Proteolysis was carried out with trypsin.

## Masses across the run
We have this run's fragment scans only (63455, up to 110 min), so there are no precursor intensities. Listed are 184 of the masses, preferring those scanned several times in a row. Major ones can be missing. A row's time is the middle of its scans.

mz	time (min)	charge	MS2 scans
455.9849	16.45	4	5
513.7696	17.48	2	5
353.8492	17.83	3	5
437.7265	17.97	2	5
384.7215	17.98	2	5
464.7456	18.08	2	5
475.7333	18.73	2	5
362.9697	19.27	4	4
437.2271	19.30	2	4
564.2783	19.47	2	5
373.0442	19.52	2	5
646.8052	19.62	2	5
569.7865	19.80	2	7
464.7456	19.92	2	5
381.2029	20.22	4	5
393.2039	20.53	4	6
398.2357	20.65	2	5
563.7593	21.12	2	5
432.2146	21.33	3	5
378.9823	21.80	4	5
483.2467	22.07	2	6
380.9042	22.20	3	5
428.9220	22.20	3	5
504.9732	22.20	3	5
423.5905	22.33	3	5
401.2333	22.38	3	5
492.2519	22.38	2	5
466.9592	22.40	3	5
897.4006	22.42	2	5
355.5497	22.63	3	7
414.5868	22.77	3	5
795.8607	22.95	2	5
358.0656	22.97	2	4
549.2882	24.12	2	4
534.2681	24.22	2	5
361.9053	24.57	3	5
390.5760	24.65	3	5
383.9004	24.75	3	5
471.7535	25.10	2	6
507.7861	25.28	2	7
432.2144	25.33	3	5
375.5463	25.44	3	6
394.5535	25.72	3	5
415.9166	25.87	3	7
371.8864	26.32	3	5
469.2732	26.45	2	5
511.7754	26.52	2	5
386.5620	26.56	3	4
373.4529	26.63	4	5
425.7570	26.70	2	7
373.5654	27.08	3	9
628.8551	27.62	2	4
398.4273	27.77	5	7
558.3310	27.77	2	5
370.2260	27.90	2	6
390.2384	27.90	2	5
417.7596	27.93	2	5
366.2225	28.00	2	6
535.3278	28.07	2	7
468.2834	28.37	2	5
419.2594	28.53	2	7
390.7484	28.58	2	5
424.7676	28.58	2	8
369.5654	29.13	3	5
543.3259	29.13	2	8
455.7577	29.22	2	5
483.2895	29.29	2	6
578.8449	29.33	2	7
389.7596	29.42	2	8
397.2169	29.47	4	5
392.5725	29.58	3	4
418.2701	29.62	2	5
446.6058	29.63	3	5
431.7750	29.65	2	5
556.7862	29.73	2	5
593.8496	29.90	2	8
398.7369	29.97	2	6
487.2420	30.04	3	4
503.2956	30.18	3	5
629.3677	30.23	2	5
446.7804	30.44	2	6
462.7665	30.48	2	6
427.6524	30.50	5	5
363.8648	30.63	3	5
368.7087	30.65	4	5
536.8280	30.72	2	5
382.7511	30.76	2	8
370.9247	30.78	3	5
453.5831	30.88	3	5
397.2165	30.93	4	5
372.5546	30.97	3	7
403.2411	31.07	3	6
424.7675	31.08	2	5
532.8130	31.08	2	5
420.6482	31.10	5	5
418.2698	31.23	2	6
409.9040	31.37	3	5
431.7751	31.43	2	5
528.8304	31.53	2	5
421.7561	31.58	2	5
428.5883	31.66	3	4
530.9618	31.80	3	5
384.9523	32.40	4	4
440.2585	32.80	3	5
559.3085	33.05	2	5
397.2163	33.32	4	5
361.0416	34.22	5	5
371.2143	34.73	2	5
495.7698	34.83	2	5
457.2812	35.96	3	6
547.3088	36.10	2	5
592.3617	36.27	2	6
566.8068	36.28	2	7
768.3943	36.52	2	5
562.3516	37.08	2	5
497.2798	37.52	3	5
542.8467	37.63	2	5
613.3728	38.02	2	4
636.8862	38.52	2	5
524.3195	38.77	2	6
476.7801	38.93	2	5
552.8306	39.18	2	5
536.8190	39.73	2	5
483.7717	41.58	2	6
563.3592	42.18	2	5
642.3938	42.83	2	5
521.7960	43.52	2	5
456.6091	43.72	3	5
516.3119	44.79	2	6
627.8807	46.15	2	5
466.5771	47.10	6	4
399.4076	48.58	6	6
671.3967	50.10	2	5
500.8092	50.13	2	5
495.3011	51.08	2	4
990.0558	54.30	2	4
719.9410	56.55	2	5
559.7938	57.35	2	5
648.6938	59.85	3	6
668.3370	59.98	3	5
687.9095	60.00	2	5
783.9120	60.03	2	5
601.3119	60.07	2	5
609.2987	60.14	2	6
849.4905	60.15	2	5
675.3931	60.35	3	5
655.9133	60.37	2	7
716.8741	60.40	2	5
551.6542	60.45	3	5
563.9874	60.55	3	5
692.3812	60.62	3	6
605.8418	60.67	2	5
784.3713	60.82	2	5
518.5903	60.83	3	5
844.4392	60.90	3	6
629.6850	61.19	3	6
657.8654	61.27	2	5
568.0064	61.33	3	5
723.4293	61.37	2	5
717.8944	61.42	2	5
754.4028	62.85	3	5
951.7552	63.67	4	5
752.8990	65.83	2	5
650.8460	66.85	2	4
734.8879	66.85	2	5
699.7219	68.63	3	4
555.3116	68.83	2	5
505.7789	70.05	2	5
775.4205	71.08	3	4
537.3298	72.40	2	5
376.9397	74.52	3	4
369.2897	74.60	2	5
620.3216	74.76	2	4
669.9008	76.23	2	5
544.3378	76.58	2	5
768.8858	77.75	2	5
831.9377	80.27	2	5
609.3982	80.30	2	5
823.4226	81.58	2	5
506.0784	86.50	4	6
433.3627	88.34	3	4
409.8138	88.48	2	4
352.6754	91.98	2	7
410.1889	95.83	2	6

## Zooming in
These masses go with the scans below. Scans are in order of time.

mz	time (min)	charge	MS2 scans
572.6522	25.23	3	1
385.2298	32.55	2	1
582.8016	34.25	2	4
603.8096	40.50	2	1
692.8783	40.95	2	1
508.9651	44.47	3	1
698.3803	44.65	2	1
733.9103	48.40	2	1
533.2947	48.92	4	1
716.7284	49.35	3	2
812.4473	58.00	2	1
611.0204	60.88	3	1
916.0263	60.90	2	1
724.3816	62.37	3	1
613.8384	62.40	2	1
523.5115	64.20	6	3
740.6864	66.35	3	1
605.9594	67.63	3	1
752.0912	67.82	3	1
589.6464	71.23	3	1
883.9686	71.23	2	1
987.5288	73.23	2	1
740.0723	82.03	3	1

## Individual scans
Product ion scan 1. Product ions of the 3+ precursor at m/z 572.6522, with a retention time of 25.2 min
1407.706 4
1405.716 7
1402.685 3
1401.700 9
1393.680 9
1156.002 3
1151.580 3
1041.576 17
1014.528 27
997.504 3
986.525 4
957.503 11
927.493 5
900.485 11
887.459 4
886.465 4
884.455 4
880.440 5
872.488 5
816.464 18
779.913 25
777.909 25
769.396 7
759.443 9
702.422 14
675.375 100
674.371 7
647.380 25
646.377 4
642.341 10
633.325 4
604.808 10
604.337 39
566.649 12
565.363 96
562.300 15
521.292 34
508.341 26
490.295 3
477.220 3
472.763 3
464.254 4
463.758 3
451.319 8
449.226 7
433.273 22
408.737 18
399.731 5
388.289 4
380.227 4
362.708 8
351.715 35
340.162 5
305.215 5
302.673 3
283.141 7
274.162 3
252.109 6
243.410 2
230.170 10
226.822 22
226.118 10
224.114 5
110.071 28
Annotated peaks:
y1 +K(tmtpro)	451.319
y2 +G	508.341
y3 +G	565.363
y4 +H	702.422
y4++	351.715
y5 +G	759.443
y5++	380.227
y6 +G	816.464
y6++	408.737
y7++ +Q	472.763
y8 +P	1041.576
y8++	521.292
y12++	642.341
b1 +(tmtpro)-Q	433.273
b2 +G	490.295
b4 +GG	604.337
b5 +A	675.375
b7 +PQ	900.485
b8 +G	957.503
b9 +G	1014.528
b10 +H	1151.580
b11++ +G	604.808
b12++ +G	633.325
y7-NH3	927.493
y7-NH3++	464.254
b9-NH3	997.504
a5	647.380
a7	872.488
parent-H2O+++	566.649
int(PQ)	226.118
int(GGH)	252.109
int(PQG)	283.141
int(PQGG)	340.162
int(PQGGH)	477.220
imm(H)	110.071
intact tag	305.215
Hits:
1) (tmtpro)-QGGGAPQGGHGGK(tmtpro) (99%)

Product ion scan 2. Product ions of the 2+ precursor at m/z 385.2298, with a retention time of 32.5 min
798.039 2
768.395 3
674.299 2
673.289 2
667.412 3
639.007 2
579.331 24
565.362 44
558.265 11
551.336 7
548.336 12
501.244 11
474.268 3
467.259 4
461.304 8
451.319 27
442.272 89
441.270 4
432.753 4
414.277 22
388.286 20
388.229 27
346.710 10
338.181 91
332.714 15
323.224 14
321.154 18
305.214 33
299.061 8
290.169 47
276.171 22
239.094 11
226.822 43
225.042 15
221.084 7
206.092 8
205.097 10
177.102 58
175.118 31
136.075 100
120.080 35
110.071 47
Annotated peaks: none
Hits: unassigned

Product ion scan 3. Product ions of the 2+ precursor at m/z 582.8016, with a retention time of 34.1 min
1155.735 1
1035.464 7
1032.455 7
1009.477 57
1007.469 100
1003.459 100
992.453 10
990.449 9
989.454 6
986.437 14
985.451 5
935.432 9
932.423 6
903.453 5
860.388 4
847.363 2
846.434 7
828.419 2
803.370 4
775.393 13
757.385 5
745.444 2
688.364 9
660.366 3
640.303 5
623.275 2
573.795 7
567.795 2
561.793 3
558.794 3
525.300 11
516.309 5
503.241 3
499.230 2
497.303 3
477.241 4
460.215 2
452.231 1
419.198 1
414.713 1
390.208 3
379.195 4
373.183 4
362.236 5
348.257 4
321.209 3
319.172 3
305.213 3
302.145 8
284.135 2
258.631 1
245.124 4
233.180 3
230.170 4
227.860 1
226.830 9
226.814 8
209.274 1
Annotated peaks:
y3 +GSR	319.172
y4 +A	390.208
y5 +S	477.241
y6 +Y	640.303
y7 +Y	803.370
b1 +(tmtpro)-G	362.236
b2 +Y	525.300
b3 +Y	688.364
b4 +S	775.393
b5 +A	846.434
b6 +G	903.453
y2-NH3	245.124
y3-NH3	302.145
y4-NH3	373.183
y5-NH3	460.215
y6-NH3	623.275
b4-H2O	757.385
b5-H2O	828.419
a2	497.303
a3	660.366
parent-H2O++	573.795
intact tag	305.213
Hits:
1) (tmtpro)-GYYSAGSR (99%)

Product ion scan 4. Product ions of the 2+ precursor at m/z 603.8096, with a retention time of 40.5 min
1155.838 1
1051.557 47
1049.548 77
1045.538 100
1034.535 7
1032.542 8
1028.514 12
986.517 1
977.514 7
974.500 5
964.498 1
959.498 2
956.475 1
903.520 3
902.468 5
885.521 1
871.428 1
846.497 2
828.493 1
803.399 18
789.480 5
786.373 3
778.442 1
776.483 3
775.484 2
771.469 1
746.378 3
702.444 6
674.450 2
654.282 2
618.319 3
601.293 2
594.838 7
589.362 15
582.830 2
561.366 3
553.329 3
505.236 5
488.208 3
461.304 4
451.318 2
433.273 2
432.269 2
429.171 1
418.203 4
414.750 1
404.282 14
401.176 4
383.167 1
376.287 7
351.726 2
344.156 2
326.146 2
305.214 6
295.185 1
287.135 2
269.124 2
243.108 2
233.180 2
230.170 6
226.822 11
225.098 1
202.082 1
Annotated peaks:
y2 +SH	243.108
y4 +GE	429.171
y6 +PQ	654.282
b2 +(tmtpro)-FT	553.329
b4 +PQ	778.442
b6 +GE	964.498
y2-H2O	225.098
intact tag	305.214
Hits:
1) (tmtpro)-FTPQGESH (90%)
Probable second peptide in the scan: (tmtpro)-VGQLSGGER [z=2] - y4 418.203, b2 461.304, y5 505.236, b3 589.362, y6 618.319, b4 702.444, y7 746.378, b5 789.480, y8 803.399, b6 846.497, b7 903.520

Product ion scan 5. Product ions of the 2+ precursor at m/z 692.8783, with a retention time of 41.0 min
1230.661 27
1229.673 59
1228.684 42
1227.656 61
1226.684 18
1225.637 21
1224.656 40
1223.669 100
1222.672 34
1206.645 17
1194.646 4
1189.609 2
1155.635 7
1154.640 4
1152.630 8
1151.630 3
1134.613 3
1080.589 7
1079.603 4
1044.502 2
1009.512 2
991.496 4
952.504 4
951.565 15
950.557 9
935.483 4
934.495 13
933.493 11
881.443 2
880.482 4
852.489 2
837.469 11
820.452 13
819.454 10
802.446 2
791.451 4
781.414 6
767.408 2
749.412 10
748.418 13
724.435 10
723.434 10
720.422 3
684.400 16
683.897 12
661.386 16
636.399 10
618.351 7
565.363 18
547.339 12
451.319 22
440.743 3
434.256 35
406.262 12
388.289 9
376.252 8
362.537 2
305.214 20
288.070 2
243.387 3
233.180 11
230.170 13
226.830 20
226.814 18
Annotated peaks:
y7	767.408
y8 +N	881.443
y9 +Q	1009.512
b1 +(tmtpro)-A	376.252
b3 +QN	618.351
b4 +Y	781.414
b5 +V	880.482
y9-H2O	991.496
a5	852.489
intact tag	305.214
Hits:
1) (tmtpro)-AQNYVGSSVR (90%)

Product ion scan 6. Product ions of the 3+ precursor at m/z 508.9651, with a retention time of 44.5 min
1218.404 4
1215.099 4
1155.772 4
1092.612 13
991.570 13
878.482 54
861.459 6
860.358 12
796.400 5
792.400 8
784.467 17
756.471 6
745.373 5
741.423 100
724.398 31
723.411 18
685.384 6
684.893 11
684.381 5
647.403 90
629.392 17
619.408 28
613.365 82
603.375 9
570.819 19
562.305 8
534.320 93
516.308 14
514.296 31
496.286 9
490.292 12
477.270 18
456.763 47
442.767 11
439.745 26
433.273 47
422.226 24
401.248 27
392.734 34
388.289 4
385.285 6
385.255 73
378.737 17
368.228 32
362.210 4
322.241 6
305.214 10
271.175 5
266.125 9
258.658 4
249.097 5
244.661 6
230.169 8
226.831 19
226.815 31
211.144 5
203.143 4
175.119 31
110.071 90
Annotated peaks:
y1 +R	175.119
y3 +PL	385.255
y4 +E	514.296
y5 +V	613.365
y6 +Q	741.423
y7 +H	878.482
y7++	439.745
y8 +L	991.570
y8++	496.286
y9 +T	1092.612
b1 +(tmtpro)-Q	433.273
b2 +T	534.320
b3 +L	647.403
b4 +H	784.467
b4++	392.734
b5++ +Q	456.763
b7++ +VE	570.819
y2-NH3	271.175
y3-NH3	368.228
y6-H2O	723.411
y6-NH3	724.398
y6-H2O++	362.210
y7-NH3	861.459
b2-H2O	516.308
b3-H2O	629.392
b7-NH3++	562.305
a3	619.408
a4	756.471
int(PL)	211.144
int(HQ)	266.125
imm(H)	110.071
intact tag	305.214
Hits:
1) (tmtpro)-QTLHQVEPLR (99%)

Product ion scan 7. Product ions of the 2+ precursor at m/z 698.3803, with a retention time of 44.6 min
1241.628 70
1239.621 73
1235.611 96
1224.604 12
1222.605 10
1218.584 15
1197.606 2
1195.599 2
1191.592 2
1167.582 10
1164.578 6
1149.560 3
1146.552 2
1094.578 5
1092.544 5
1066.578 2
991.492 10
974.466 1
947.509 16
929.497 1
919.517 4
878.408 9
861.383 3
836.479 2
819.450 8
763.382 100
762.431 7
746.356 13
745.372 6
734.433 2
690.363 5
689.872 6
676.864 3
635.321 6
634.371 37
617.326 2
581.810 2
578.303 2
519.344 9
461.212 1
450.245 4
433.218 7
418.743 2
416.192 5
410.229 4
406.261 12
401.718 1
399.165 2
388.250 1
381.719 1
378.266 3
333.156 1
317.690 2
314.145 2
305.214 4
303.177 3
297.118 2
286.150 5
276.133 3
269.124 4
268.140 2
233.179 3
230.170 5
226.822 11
Annotated peaks: none
Hits: none found

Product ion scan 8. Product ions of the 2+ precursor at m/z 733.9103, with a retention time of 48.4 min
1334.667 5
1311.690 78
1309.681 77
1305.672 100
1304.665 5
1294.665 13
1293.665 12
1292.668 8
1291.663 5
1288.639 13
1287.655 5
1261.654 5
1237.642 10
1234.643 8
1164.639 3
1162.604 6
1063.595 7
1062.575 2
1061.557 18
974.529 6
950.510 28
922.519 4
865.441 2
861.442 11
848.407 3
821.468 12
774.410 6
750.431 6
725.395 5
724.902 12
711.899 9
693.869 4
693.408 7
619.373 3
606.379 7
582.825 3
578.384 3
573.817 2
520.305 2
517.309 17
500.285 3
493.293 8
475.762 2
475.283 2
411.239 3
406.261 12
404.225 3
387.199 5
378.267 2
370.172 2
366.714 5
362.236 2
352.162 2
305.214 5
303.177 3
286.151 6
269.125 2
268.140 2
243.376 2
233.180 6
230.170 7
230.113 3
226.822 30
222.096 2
Annotated peaks:
y2 +QR	303.177
y3 +T	404.225
y4 +L	517.309
y7 +GAE	774.410
y8 +S	861.442
y9 +L	974.529
y10 +S	1061.557
b1 +(tmtpro)-T	406.261
b2 +S	493.293
b3 +L	606.379
b4 +S	693.408
b5 +G	750.431
b6 +A	821.468
b7 +E	950.510
b8 +L	1063.595
b9 +T	1164.639
y2-NH3	286.151
y3-NH3	387.199
y4-NH3	500.285
b2-H2O	475.283
a1	378.267
a3	578.384
a7	922.519
parent-H2O++	724.902
parent-NH3++	725.395
intact tag	305.214
Hits:
1) (tmtpro)-TSLSGAELTQR (99%)

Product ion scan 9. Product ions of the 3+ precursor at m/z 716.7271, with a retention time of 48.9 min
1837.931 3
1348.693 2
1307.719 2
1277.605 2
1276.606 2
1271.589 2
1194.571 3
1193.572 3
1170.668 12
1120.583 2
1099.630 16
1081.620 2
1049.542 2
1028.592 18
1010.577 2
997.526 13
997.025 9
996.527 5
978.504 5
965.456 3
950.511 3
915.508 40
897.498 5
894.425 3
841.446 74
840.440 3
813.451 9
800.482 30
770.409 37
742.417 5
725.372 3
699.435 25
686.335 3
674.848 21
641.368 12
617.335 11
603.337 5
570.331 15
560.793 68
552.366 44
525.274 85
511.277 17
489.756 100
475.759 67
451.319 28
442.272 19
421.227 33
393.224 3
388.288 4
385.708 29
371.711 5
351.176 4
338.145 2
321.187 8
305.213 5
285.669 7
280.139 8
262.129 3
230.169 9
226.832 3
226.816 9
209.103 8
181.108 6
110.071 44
Annotated peaks:
y1 +K(tmtpro)	451.319
y2 +T	552.366
y3 +F	699.435
y4 +T	800.482
y5 +D	915.508
y6 +I	1028.592
y7 +A	1099.630
y8 +A	1170.668
y9 +H	1307.719
b1 +(tmtpro)-H	442.272
b2 +Q	570.331
b2++	285.669
b3 +A	641.368
b3++	321.187
b4 +E	770.409
b4++	385.708
b5 +A	841.446
b5++	421.227
b6 +H	978.504
b6++	489.756
b7 +A	1049.542
b7++	525.274
b8 +A	1120.583
b8++	560.793
b9++ +I	617.335
b10 +D	1348.693
b10++	674.848
b11++ +T	725.372
y5-H2O	897.498
y6-H2O	1010.577
y7-H2O	1081.620
a4	742.417
a5	813.451
a6	950.511
int(AH-CO)	181.108
int(AH)	209.103
int(AHA)	280.139
int(EAH)	338.145
int(AHAA)	351.176
int(HAAI)	393.224
imm(H)	110.071
intact tag	305.213
Hits:
1) (tmtpro)-HQAEAHAAIDTFTK(tmtpro) (99%)

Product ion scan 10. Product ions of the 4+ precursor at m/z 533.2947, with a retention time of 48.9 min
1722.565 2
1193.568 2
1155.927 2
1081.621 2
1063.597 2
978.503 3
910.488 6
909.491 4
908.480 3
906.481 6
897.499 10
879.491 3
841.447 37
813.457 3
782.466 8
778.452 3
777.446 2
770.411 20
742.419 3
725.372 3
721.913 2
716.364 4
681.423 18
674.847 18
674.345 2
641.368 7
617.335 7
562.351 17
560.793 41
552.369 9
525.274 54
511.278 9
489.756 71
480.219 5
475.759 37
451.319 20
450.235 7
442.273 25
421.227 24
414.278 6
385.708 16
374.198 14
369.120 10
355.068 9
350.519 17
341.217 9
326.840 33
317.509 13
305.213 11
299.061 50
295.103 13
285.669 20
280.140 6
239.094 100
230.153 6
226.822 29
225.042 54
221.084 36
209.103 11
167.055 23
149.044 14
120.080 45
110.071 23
Annotated peaks:
y1 +K(tmtpro)	451.319
y3 +FT(-h2o)	681.423
y3++	341.217
y4 +T	782.466
y5 +D	897.499
y7 +AI	1081.621
b1 +(tmtpro)-H	442.273
b2++ +Q	285.669
b3 +A	641.368
b4 +E	770.411
b4++	385.708
b5 +A	841.447
b5++	421.227
b6 +H	978.503
b6++	489.756
b6+++	326.840
b7++ +A	525.274
b7+++	350.519
b8++ +A	560.793
b8+++	374.198
b9++ +I	617.335
b10++ +D	674.847
b10+++	450.235
b11++ +T	725.372
y5-H2O	879.491
b11-H2O++	716.364
a1	414.278
a4	742.419
a5	813.457
int(AH)	209.103
int(AHA)	280.140
imm(H)	110.071
imm(F)	120.080
intact tag	305.213
Hits:
1) (tmtpro)-HQAEAHAAIDTFT(-h2o)K(tmtpro) (45%)
2) (tmtpro)-HQAEAHAAIDT(-h2o)FTK(tmtpro) (10%)
Localization is not certain.

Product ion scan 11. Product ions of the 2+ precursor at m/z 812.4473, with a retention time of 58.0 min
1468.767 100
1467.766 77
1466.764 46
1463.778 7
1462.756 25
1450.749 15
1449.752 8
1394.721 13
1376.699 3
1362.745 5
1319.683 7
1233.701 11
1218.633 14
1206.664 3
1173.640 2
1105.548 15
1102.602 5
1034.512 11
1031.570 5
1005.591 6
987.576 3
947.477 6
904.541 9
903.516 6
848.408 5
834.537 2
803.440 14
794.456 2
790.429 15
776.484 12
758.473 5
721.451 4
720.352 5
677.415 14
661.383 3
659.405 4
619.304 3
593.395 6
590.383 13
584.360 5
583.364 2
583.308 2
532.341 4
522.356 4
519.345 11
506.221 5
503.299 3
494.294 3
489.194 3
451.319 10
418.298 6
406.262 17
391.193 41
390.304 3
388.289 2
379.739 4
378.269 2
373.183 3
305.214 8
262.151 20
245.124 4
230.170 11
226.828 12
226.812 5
Annotated peaks:
y2 +SR	262.151
y3 +E	391.193
y4 +D	506.221
y5 +L	619.304
y6 +T	720.352
y7 +Q	848.408
y8 +V	947.477
y9 +S	1034.512
y10 +A	1105.548
y11 +L	1218.633
b1 +(tmtpro)-T	406.262
b2 +L	519.345
b3 +A	590.383
b4 +S	677.415
b5 +V	776.484
b6 +Q	904.541
b7 +T	1005.591
b9 +LD	1233.701
b10 +E	1362.745
y2-NH3	245.124
y3-H2O	373.183
y4-NH3	489.194
b4-H2O	659.405
b5-H2O	758.473
b7-H2O	987.576
a1	378.269
parent-H2O++	803.440
intact tag	305.214
Hits:
1) (tmtpro)-TLASVQTLDESR (99%)
Probable second peptide in the scan: (tmtpro)-INEEIQAAK(tmtpro) [z=2] - y1 451.319, y2 522.356, b2 532.341, y3 593.395, b3 661.383, y4 721.451, b4 790.429, y5 834.537, b5 903.516, b6 1031.570, b7 1102.602, b8 1173.640, y8 1206.664

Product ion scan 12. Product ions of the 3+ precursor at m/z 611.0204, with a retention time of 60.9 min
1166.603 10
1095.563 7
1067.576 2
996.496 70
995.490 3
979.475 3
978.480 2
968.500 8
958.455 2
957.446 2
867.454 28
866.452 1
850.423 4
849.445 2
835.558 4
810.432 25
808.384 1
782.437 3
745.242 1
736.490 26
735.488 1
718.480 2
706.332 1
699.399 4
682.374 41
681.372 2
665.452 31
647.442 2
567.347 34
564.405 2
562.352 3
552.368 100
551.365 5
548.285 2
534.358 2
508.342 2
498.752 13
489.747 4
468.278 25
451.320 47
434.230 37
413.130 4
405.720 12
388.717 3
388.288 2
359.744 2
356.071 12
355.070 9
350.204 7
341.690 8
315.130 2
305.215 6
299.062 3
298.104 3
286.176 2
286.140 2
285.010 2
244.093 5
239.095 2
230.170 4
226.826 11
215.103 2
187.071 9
Annotated peaks:
y1 +K(tmtpro)	451.320
y2 +T	552.368
y3 +I	665.452
y4 +A	736.490
y5 +V	835.558
b1 +(tmtpro)-Y	468.278
b2 +V	567.347
b3 +D	682.374
b4 +Q	810.432
b5 +G	867.454
b6 +E	996.496
b7 +V	1095.563
b8 +A	1166.603
y2-H2O	534.358
y3-H2O	647.442
y4-H2O	718.480
y4-H2O++	359.744
b5-H2O	849.445
b5-NH3	850.423
b6-H2O	978.480
b6-NH3	979.475
a4	782.437
a6	968.500
a7	1067.576
int(GE)	187.071
int(VD)	215.103
int(DQ)	244.093
int(GEV)	286.140
int(AIT)	286.176
int(QGE)	315.130
intact tag	305.215
Hits:
1) (tmtpro)-YVDQGEVAITK(tmtpro) (99%)

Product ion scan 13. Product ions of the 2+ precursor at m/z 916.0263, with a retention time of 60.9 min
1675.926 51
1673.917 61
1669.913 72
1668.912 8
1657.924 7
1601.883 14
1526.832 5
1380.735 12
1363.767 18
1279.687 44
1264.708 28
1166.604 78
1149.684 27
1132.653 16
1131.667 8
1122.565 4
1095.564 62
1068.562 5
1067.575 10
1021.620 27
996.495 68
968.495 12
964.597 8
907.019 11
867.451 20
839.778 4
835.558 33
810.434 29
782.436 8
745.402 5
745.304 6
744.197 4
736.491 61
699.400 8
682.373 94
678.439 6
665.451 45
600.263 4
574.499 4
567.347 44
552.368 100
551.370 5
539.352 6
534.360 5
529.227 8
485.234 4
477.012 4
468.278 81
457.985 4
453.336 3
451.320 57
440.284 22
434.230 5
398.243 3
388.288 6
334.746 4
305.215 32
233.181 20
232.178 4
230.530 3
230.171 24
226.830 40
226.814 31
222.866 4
Same neutral mass as scan 12, at another charge and at about the same time. The peaks in common include that scan's b6, b7, b8, y1, y2, y3, y4 and y5.
Annotated peaks:
y1 +K(tmtpro)	451.320
y2 +T	552.368
y3 +I	665.451
y4 +A	736.491
y5 +V	835.558
y6 +E	964.597
y7 +G	1021.620
y8 +Q	1149.684
y9 +D	1264.708
y10 +V	1363.767
b1 +(tmtpro)-Y	468.278
b2 +V	567.347
b3 +D	682.373
b4 +Q	810.434
b5 +G	867.451
b6 +E	996.495
b7 +V	1095.564
b8 +A	1166.604
b9 +I	1279.687
b10 +T	1380.735
y2-H2O	534.360
y8-H2O	1131.667
y8-NH3	1132.653
a1	440.284
a2	539.352
a4	782.436
a7	1067.575
parent-H2O++	907.019
intact tag	305.215
Hits:
1) (tmtpro)-YVDQGEVAITK(tmtpro) (99%)

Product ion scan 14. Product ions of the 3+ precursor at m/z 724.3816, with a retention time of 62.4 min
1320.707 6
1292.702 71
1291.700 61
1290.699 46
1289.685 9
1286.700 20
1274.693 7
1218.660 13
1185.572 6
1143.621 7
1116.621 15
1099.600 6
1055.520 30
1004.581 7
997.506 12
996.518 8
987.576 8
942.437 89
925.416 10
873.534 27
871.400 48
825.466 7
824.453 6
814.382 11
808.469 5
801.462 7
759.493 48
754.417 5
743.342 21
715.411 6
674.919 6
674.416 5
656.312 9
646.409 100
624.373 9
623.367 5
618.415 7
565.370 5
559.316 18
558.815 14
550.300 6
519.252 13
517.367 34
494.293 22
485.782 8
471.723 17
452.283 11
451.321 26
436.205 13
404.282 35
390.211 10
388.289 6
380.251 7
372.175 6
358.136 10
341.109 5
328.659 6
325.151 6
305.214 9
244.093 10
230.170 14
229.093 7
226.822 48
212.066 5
Annotated peaks:
y3 +QSR	390.211
y4 +E	519.252
y5 +H	656.312
y5++	328.659
y6 +S	743.342
y6++	372.175
y7 +A	814.382
y8 +G	871.400
y8++	436.205
y9 +A	942.437
y9++	471.723
y10 +I	1055.520
b1 +(tmtpro)-V	404.282
b2 +L	517.367
b3 +E	646.409
b4 +I	759.493
b5 +N	873.534
b6 +N	987.576
b7 +E	1116.621
y9-NH3	925.416
b7-NH3	1099.600
a3	618.415
int(NN)	229.093
int(NE)	244.093
int(NNE)	358.136
intact tag	305.214
Hits:
1) (tmtpro)-VLEINNEIAGASHEQSR (99%)

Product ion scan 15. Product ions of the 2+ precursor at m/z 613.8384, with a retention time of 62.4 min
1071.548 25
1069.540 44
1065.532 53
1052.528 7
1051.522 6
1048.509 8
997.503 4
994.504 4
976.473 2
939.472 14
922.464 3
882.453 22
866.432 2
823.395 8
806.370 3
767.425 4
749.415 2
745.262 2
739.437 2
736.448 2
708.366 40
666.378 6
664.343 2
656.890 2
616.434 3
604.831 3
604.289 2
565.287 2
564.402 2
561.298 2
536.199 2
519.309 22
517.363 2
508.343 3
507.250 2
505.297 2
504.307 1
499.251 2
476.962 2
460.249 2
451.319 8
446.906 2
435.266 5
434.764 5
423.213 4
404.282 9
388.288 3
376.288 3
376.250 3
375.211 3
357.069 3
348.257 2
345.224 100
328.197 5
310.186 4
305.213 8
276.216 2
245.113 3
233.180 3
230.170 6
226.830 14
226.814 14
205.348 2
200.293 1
Annotated peaks:
y3 +GIR	345.224
y4 +D	460.249
y5 +T	561.298
y6 +F	708.366
y7 +D	823.395
b1 +(tmtpro)-V	404.282
b2 +D	519.309
b3 +F	666.378
b4 +T	767.425
b5 +D	882.453
b6 +G	939.472
y3-NH3	328.197
y7-NH3	806.370
b4-H2O	749.415
a1	376.288
parent-H2O++	604.831
intact tag	305.213
Hits:
1) (tmtpro)-VDFTDGIR (99%)

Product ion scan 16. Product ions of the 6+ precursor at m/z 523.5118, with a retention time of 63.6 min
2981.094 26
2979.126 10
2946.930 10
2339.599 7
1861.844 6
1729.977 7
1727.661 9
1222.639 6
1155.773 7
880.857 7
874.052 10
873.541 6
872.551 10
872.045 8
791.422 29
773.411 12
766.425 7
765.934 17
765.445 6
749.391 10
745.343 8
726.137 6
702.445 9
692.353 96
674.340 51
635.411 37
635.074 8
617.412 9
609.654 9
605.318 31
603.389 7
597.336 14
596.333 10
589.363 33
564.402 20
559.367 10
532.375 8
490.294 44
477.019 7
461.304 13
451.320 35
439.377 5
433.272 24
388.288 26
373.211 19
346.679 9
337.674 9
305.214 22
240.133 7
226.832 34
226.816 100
Annotated peaks: none
Hits: no reliable match

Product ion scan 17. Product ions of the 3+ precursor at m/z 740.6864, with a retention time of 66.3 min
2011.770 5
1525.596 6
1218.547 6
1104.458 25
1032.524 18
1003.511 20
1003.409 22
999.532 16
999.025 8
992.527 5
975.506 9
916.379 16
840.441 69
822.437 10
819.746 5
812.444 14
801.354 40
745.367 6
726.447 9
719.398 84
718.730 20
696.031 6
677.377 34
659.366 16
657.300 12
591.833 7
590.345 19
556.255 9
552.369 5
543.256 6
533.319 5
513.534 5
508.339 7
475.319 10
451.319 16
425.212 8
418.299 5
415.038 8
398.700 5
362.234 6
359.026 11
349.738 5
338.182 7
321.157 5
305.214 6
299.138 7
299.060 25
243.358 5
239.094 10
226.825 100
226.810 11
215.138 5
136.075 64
Annotated peaks:
y2 +YR	338.182
y3 +S	425.212
y4 +M	556.255
y5 +T	657.300
y7 +GS	801.354
y8 +D	916.379
y9 +S	1003.409
y10 +T	1104.458
b1 +(tmtpro)-G	362.234
b2 +I	475.319
b3 +N(deam)	590.345
b4 +S	677.377
b5 +Y	840.441
b6 +Y	1003.511
y2-NH3	321.157
b4-H2O	659.366
b5-H2O	822.437
a5	812.444
a6	975.506
int(LT)	215.138
imm(Y)	136.075
intact tag	305.214
Hits:
1) (tmtpro)-GIN(deam)SYYLTSDGSTMSYR (99%)

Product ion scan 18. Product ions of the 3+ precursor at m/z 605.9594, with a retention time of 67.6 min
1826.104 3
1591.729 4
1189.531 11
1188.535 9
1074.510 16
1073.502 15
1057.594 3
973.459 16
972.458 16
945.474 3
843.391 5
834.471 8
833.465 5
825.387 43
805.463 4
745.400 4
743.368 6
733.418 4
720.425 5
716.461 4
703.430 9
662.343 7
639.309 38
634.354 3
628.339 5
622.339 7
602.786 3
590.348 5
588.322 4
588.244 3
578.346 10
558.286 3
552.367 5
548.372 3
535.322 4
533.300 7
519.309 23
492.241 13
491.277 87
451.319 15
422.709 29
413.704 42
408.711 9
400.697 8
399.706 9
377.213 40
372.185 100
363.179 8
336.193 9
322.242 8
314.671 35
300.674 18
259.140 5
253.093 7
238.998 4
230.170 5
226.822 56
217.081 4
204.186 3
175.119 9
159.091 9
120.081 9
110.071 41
Annotated peaks:
y1 +R	175.119
y3 +TT	377.213
y4 +D	492.241
y5 +F	639.309
y6 +W	825.387
y7 +F	972.458
y8 +T	1073.502
y9 +D	1188.535
b2 +(tmtpro)-AD	491.277
b3 +H	628.339
b3++	314.671
b4 +D	743.368
b4++	372.185
b5++ +T	422.709
y2-NH3	259.140
b4-H2O++	363.179
b5-H2O++	413.704
int(DT)	217.081
int(DH)	253.093
imm(H)	110.071
imm(F)	120.081
imm(W)	159.091
y7 M+1	973.459
y8 M+1	1074.510
y9 M+1	1189.531
Hits:
1) (tmtpro)-ADHDTFWFDTTR (99%)

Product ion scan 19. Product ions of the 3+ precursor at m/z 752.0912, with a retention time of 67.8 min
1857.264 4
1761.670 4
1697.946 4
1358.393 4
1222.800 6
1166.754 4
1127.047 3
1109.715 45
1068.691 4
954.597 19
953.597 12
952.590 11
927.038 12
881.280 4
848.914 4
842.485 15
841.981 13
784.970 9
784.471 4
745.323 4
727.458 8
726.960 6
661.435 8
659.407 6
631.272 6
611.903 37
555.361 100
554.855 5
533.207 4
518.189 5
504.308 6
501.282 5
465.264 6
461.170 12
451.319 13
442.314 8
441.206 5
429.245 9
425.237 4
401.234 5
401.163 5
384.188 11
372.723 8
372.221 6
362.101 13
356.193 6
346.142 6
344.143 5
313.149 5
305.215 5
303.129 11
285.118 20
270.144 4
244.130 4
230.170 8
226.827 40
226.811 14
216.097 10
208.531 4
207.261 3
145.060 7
Annotated peaks:
y1 +K(tmtpro)	451.319
y2++ +K(tmtpro)	442.314
y4 +PE	1109.715
y4++	555.361
y5 +I	1222.800
y5++	611.903
y6++ +V	661.435
y7++ +M	726.960
y8++ +D	784.471
y9++ +D	841.981
y11++ +GI	927.038
b2 +SG	145.060
b3 +A	216.097
b4 +S	303.129
b4-H2O	285.118
b5-H2O	384.188
b6-H2O	441.206
int(SVG)	244.130
int(IDD)	344.143
int(DMV)	346.142
int(DDM)	362.101
int(GIDD)	401.163
int(DDMV)	461.170
int(PEK(tmtpro))	659.407
intact tag	305.215
y7++ M+1	727.458
y9++ M+1	842.485
Hits:
1) SGASVGIDDMVIPEK(tmtpro)K(tmtpro) (99%)

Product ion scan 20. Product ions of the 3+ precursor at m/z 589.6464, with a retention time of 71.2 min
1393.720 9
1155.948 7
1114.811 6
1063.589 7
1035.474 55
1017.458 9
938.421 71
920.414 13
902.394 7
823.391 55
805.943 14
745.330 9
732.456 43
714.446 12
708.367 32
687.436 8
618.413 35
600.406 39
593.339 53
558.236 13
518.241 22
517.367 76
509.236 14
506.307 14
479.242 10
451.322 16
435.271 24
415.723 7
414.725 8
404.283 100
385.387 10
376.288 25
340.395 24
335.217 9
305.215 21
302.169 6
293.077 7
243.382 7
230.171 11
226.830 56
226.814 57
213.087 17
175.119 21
Annotated peaks:
y1 +R	175.119
y3 +FL	435.271
y4 +A	506.307
y5 +S	593.339
y6 +D	708.367
y7 +D	823.391
y8 +D	938.421
y9 +P	1035.474
y9++	518.241
b1 +(tmtpro)-V	404.283
b2 +L	517.367
b3 +T	618.413
b4 +N	732.456
y8-H2O	920.414
y9-H2O	1017.458
y9-H2O++	509.236
b3-H2O	600.406
b4-H2O	714.446
a1	376.288
int(PD)	213.087
intact tag	305.215
Hits:
1) (tmtpro)-VLTNPDDDSAFLR (99%)

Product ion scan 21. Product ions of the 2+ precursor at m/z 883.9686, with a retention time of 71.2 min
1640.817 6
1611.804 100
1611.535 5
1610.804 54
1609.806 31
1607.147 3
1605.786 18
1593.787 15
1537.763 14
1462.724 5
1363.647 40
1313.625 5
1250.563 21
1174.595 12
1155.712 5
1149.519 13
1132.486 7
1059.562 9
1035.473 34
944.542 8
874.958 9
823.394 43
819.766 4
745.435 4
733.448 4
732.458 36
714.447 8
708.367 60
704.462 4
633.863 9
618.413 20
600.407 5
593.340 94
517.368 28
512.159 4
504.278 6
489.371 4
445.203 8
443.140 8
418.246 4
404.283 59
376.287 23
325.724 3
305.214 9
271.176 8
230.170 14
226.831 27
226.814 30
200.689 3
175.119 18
Same neutral mass as scan 20, at another charge and at about the same time. Shared peaks include that scan's b2, b3, b4, y1, y5, y6, y7 and y9.
Annotated peaks:
y1 +R	175.119
y5	593.340
y6 +D	708.367
y7 +D	823.394
y9 +PD	1035.473
y10 +N	1149.519
y11 +T	1250.563
y12 +L	1363.647
b1 +(tmtpro)-V	404.283
b2 +L	517.368
b3 +T	618.413
b4 +N	732.458
b6 +PD	944.542
b7 +D	1059.562
b8 +D	1174.595
y2-NH3	271.176
y3-NH3	418.246
y10-NH3	1132.486
b3-H2O	600.407
b4-H2O	714.447
a1	376.287
a2	489.371
a4	704.462
parent-H2O++	874.958
int(PDDD)	443.140
intact tag	305.214
Hits:
1) (tmtpro)-VLTNPDDDSAFLR (99%)

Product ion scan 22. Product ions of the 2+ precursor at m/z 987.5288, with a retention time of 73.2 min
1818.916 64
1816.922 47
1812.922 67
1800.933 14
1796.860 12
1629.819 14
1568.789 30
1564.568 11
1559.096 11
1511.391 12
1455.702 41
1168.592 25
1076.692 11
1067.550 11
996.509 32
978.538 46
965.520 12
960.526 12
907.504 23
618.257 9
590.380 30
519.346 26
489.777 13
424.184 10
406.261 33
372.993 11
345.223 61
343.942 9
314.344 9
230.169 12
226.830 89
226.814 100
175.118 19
Annotated peaks:
y1 +R	175.118
y3 +AV	345.223
y8	996.509
y9 +A	1067.550
y10 +T	1168.592
y13 +ASE	1455.702
y14 +I	1568.789
b1 +(tmtpro)-T	406.261
b2 +I	519.346
b3 +A	590.380
b6 +SET	907.504
b7 +A	978.538
b12	1629.819
b7-H2O	960.526
int(PYY)	424.184
Hits:
1) (tmtpro)-TIASETAPYYLDAVR (80%)
2) (tmtpro)-TLASETAPYYLDAVR (20%)
The sequence fits with Ile and with Leu.

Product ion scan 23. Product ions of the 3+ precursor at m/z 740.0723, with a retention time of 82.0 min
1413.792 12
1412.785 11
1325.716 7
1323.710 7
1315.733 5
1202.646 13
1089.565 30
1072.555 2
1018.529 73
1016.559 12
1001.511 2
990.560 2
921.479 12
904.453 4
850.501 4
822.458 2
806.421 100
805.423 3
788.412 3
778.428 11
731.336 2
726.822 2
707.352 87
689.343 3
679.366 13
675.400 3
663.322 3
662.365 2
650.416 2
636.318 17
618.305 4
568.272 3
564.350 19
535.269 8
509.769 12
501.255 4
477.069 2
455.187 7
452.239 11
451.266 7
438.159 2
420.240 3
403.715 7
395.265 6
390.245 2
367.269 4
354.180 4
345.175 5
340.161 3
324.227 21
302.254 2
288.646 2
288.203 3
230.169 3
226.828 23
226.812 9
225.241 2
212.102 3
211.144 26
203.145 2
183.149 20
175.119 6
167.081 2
Annotated peaks:
y1 +R	175.119
y2 +L	288.203
y3 +Y	451.266
y4 +I	564.350
y7 +NQD	921.479
y8 +P	1018.529
y8++	509.769
y9 +A	1089.565
y10 +L	1202.646
y11 +L	1315.733
y12 +P	1412.785
b1 +(tmtpro)-D	420.240
b2 +D	535.269
b3 +T	636.318
b4 +A	707.352
b5 +V	806.421
b7 +PL	1016.559
y7-NH3	904.453
y7-H2O++	452.239
y8-NH3	1001.511
y8-NH3++	501.255
b3-H2O	618.305
b4-H2O	689.343
b5-H2O	788.412
a5	778.428
int(PL-CO)	183.149
int(PL)	211.144
int(PN)	212.102
int(PLL)	324.227
int(PNQ)	340.161
int(PLLA)	395.265
int(PNQD)	455.187
int(PNQDI)	568.272
int(PNQDIY)	731.336
y12 M+1	1413.792
Hits:
1) (tmtpro)-DDTAVPLLAPNQDIYLR (99%)

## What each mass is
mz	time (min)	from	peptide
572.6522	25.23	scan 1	(tmtpro)-QGGGAPQGGHGGK(tmtpro)
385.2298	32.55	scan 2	unassigned
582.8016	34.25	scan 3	(tmtpro)-GYYSAGSR
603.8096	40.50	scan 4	(tmtpro)-FTPQGESH
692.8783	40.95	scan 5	(tmtpro)-AQNYVGSSVR
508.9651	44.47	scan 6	(tmtpro)-QTLHQVEPLR
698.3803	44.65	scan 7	unassigned
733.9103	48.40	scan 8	(tmtpro)-TSLSGAELTQR
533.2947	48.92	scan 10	(tmtpro)-HQAEAHAAIDTFT(-h2o)K(tmtpro) (only a guess)
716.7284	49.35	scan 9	(tmtpro)-HQAEAHAAIDTFTK(tmtpro)
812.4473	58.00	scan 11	(tmtpro)-TLASVQTLDESR
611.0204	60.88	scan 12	(tmtpro)-YVDQGEVAITK(tmtpro)
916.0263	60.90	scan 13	(tmtpro)-YVDQGEVAITK(tmtpro)
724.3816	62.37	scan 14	(tmtpro)-VLEINNEIAGASHEQSR
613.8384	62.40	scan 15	(tmtpro)-VDFTDGIR
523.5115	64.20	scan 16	unassigned
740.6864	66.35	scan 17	(tmtpro)-GIN(deam)SYYLTSDGSTMSYR
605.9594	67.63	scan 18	(tmtpro)-ADHDTFWFDTTR
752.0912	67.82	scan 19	SGASVGIDDMVIPEK(tmtpro)K(tmtpro)
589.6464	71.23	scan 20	(tmtpro)-VLTNPDDDSAFLR
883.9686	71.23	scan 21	(tmtpro)-VLTNPDDDSAFLR
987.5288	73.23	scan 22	(tmtpro)-TIASETAPYYLDAVR (I or L uncertain)
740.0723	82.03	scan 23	(tmtpro)-DDTAVPLLAPNQDIYLR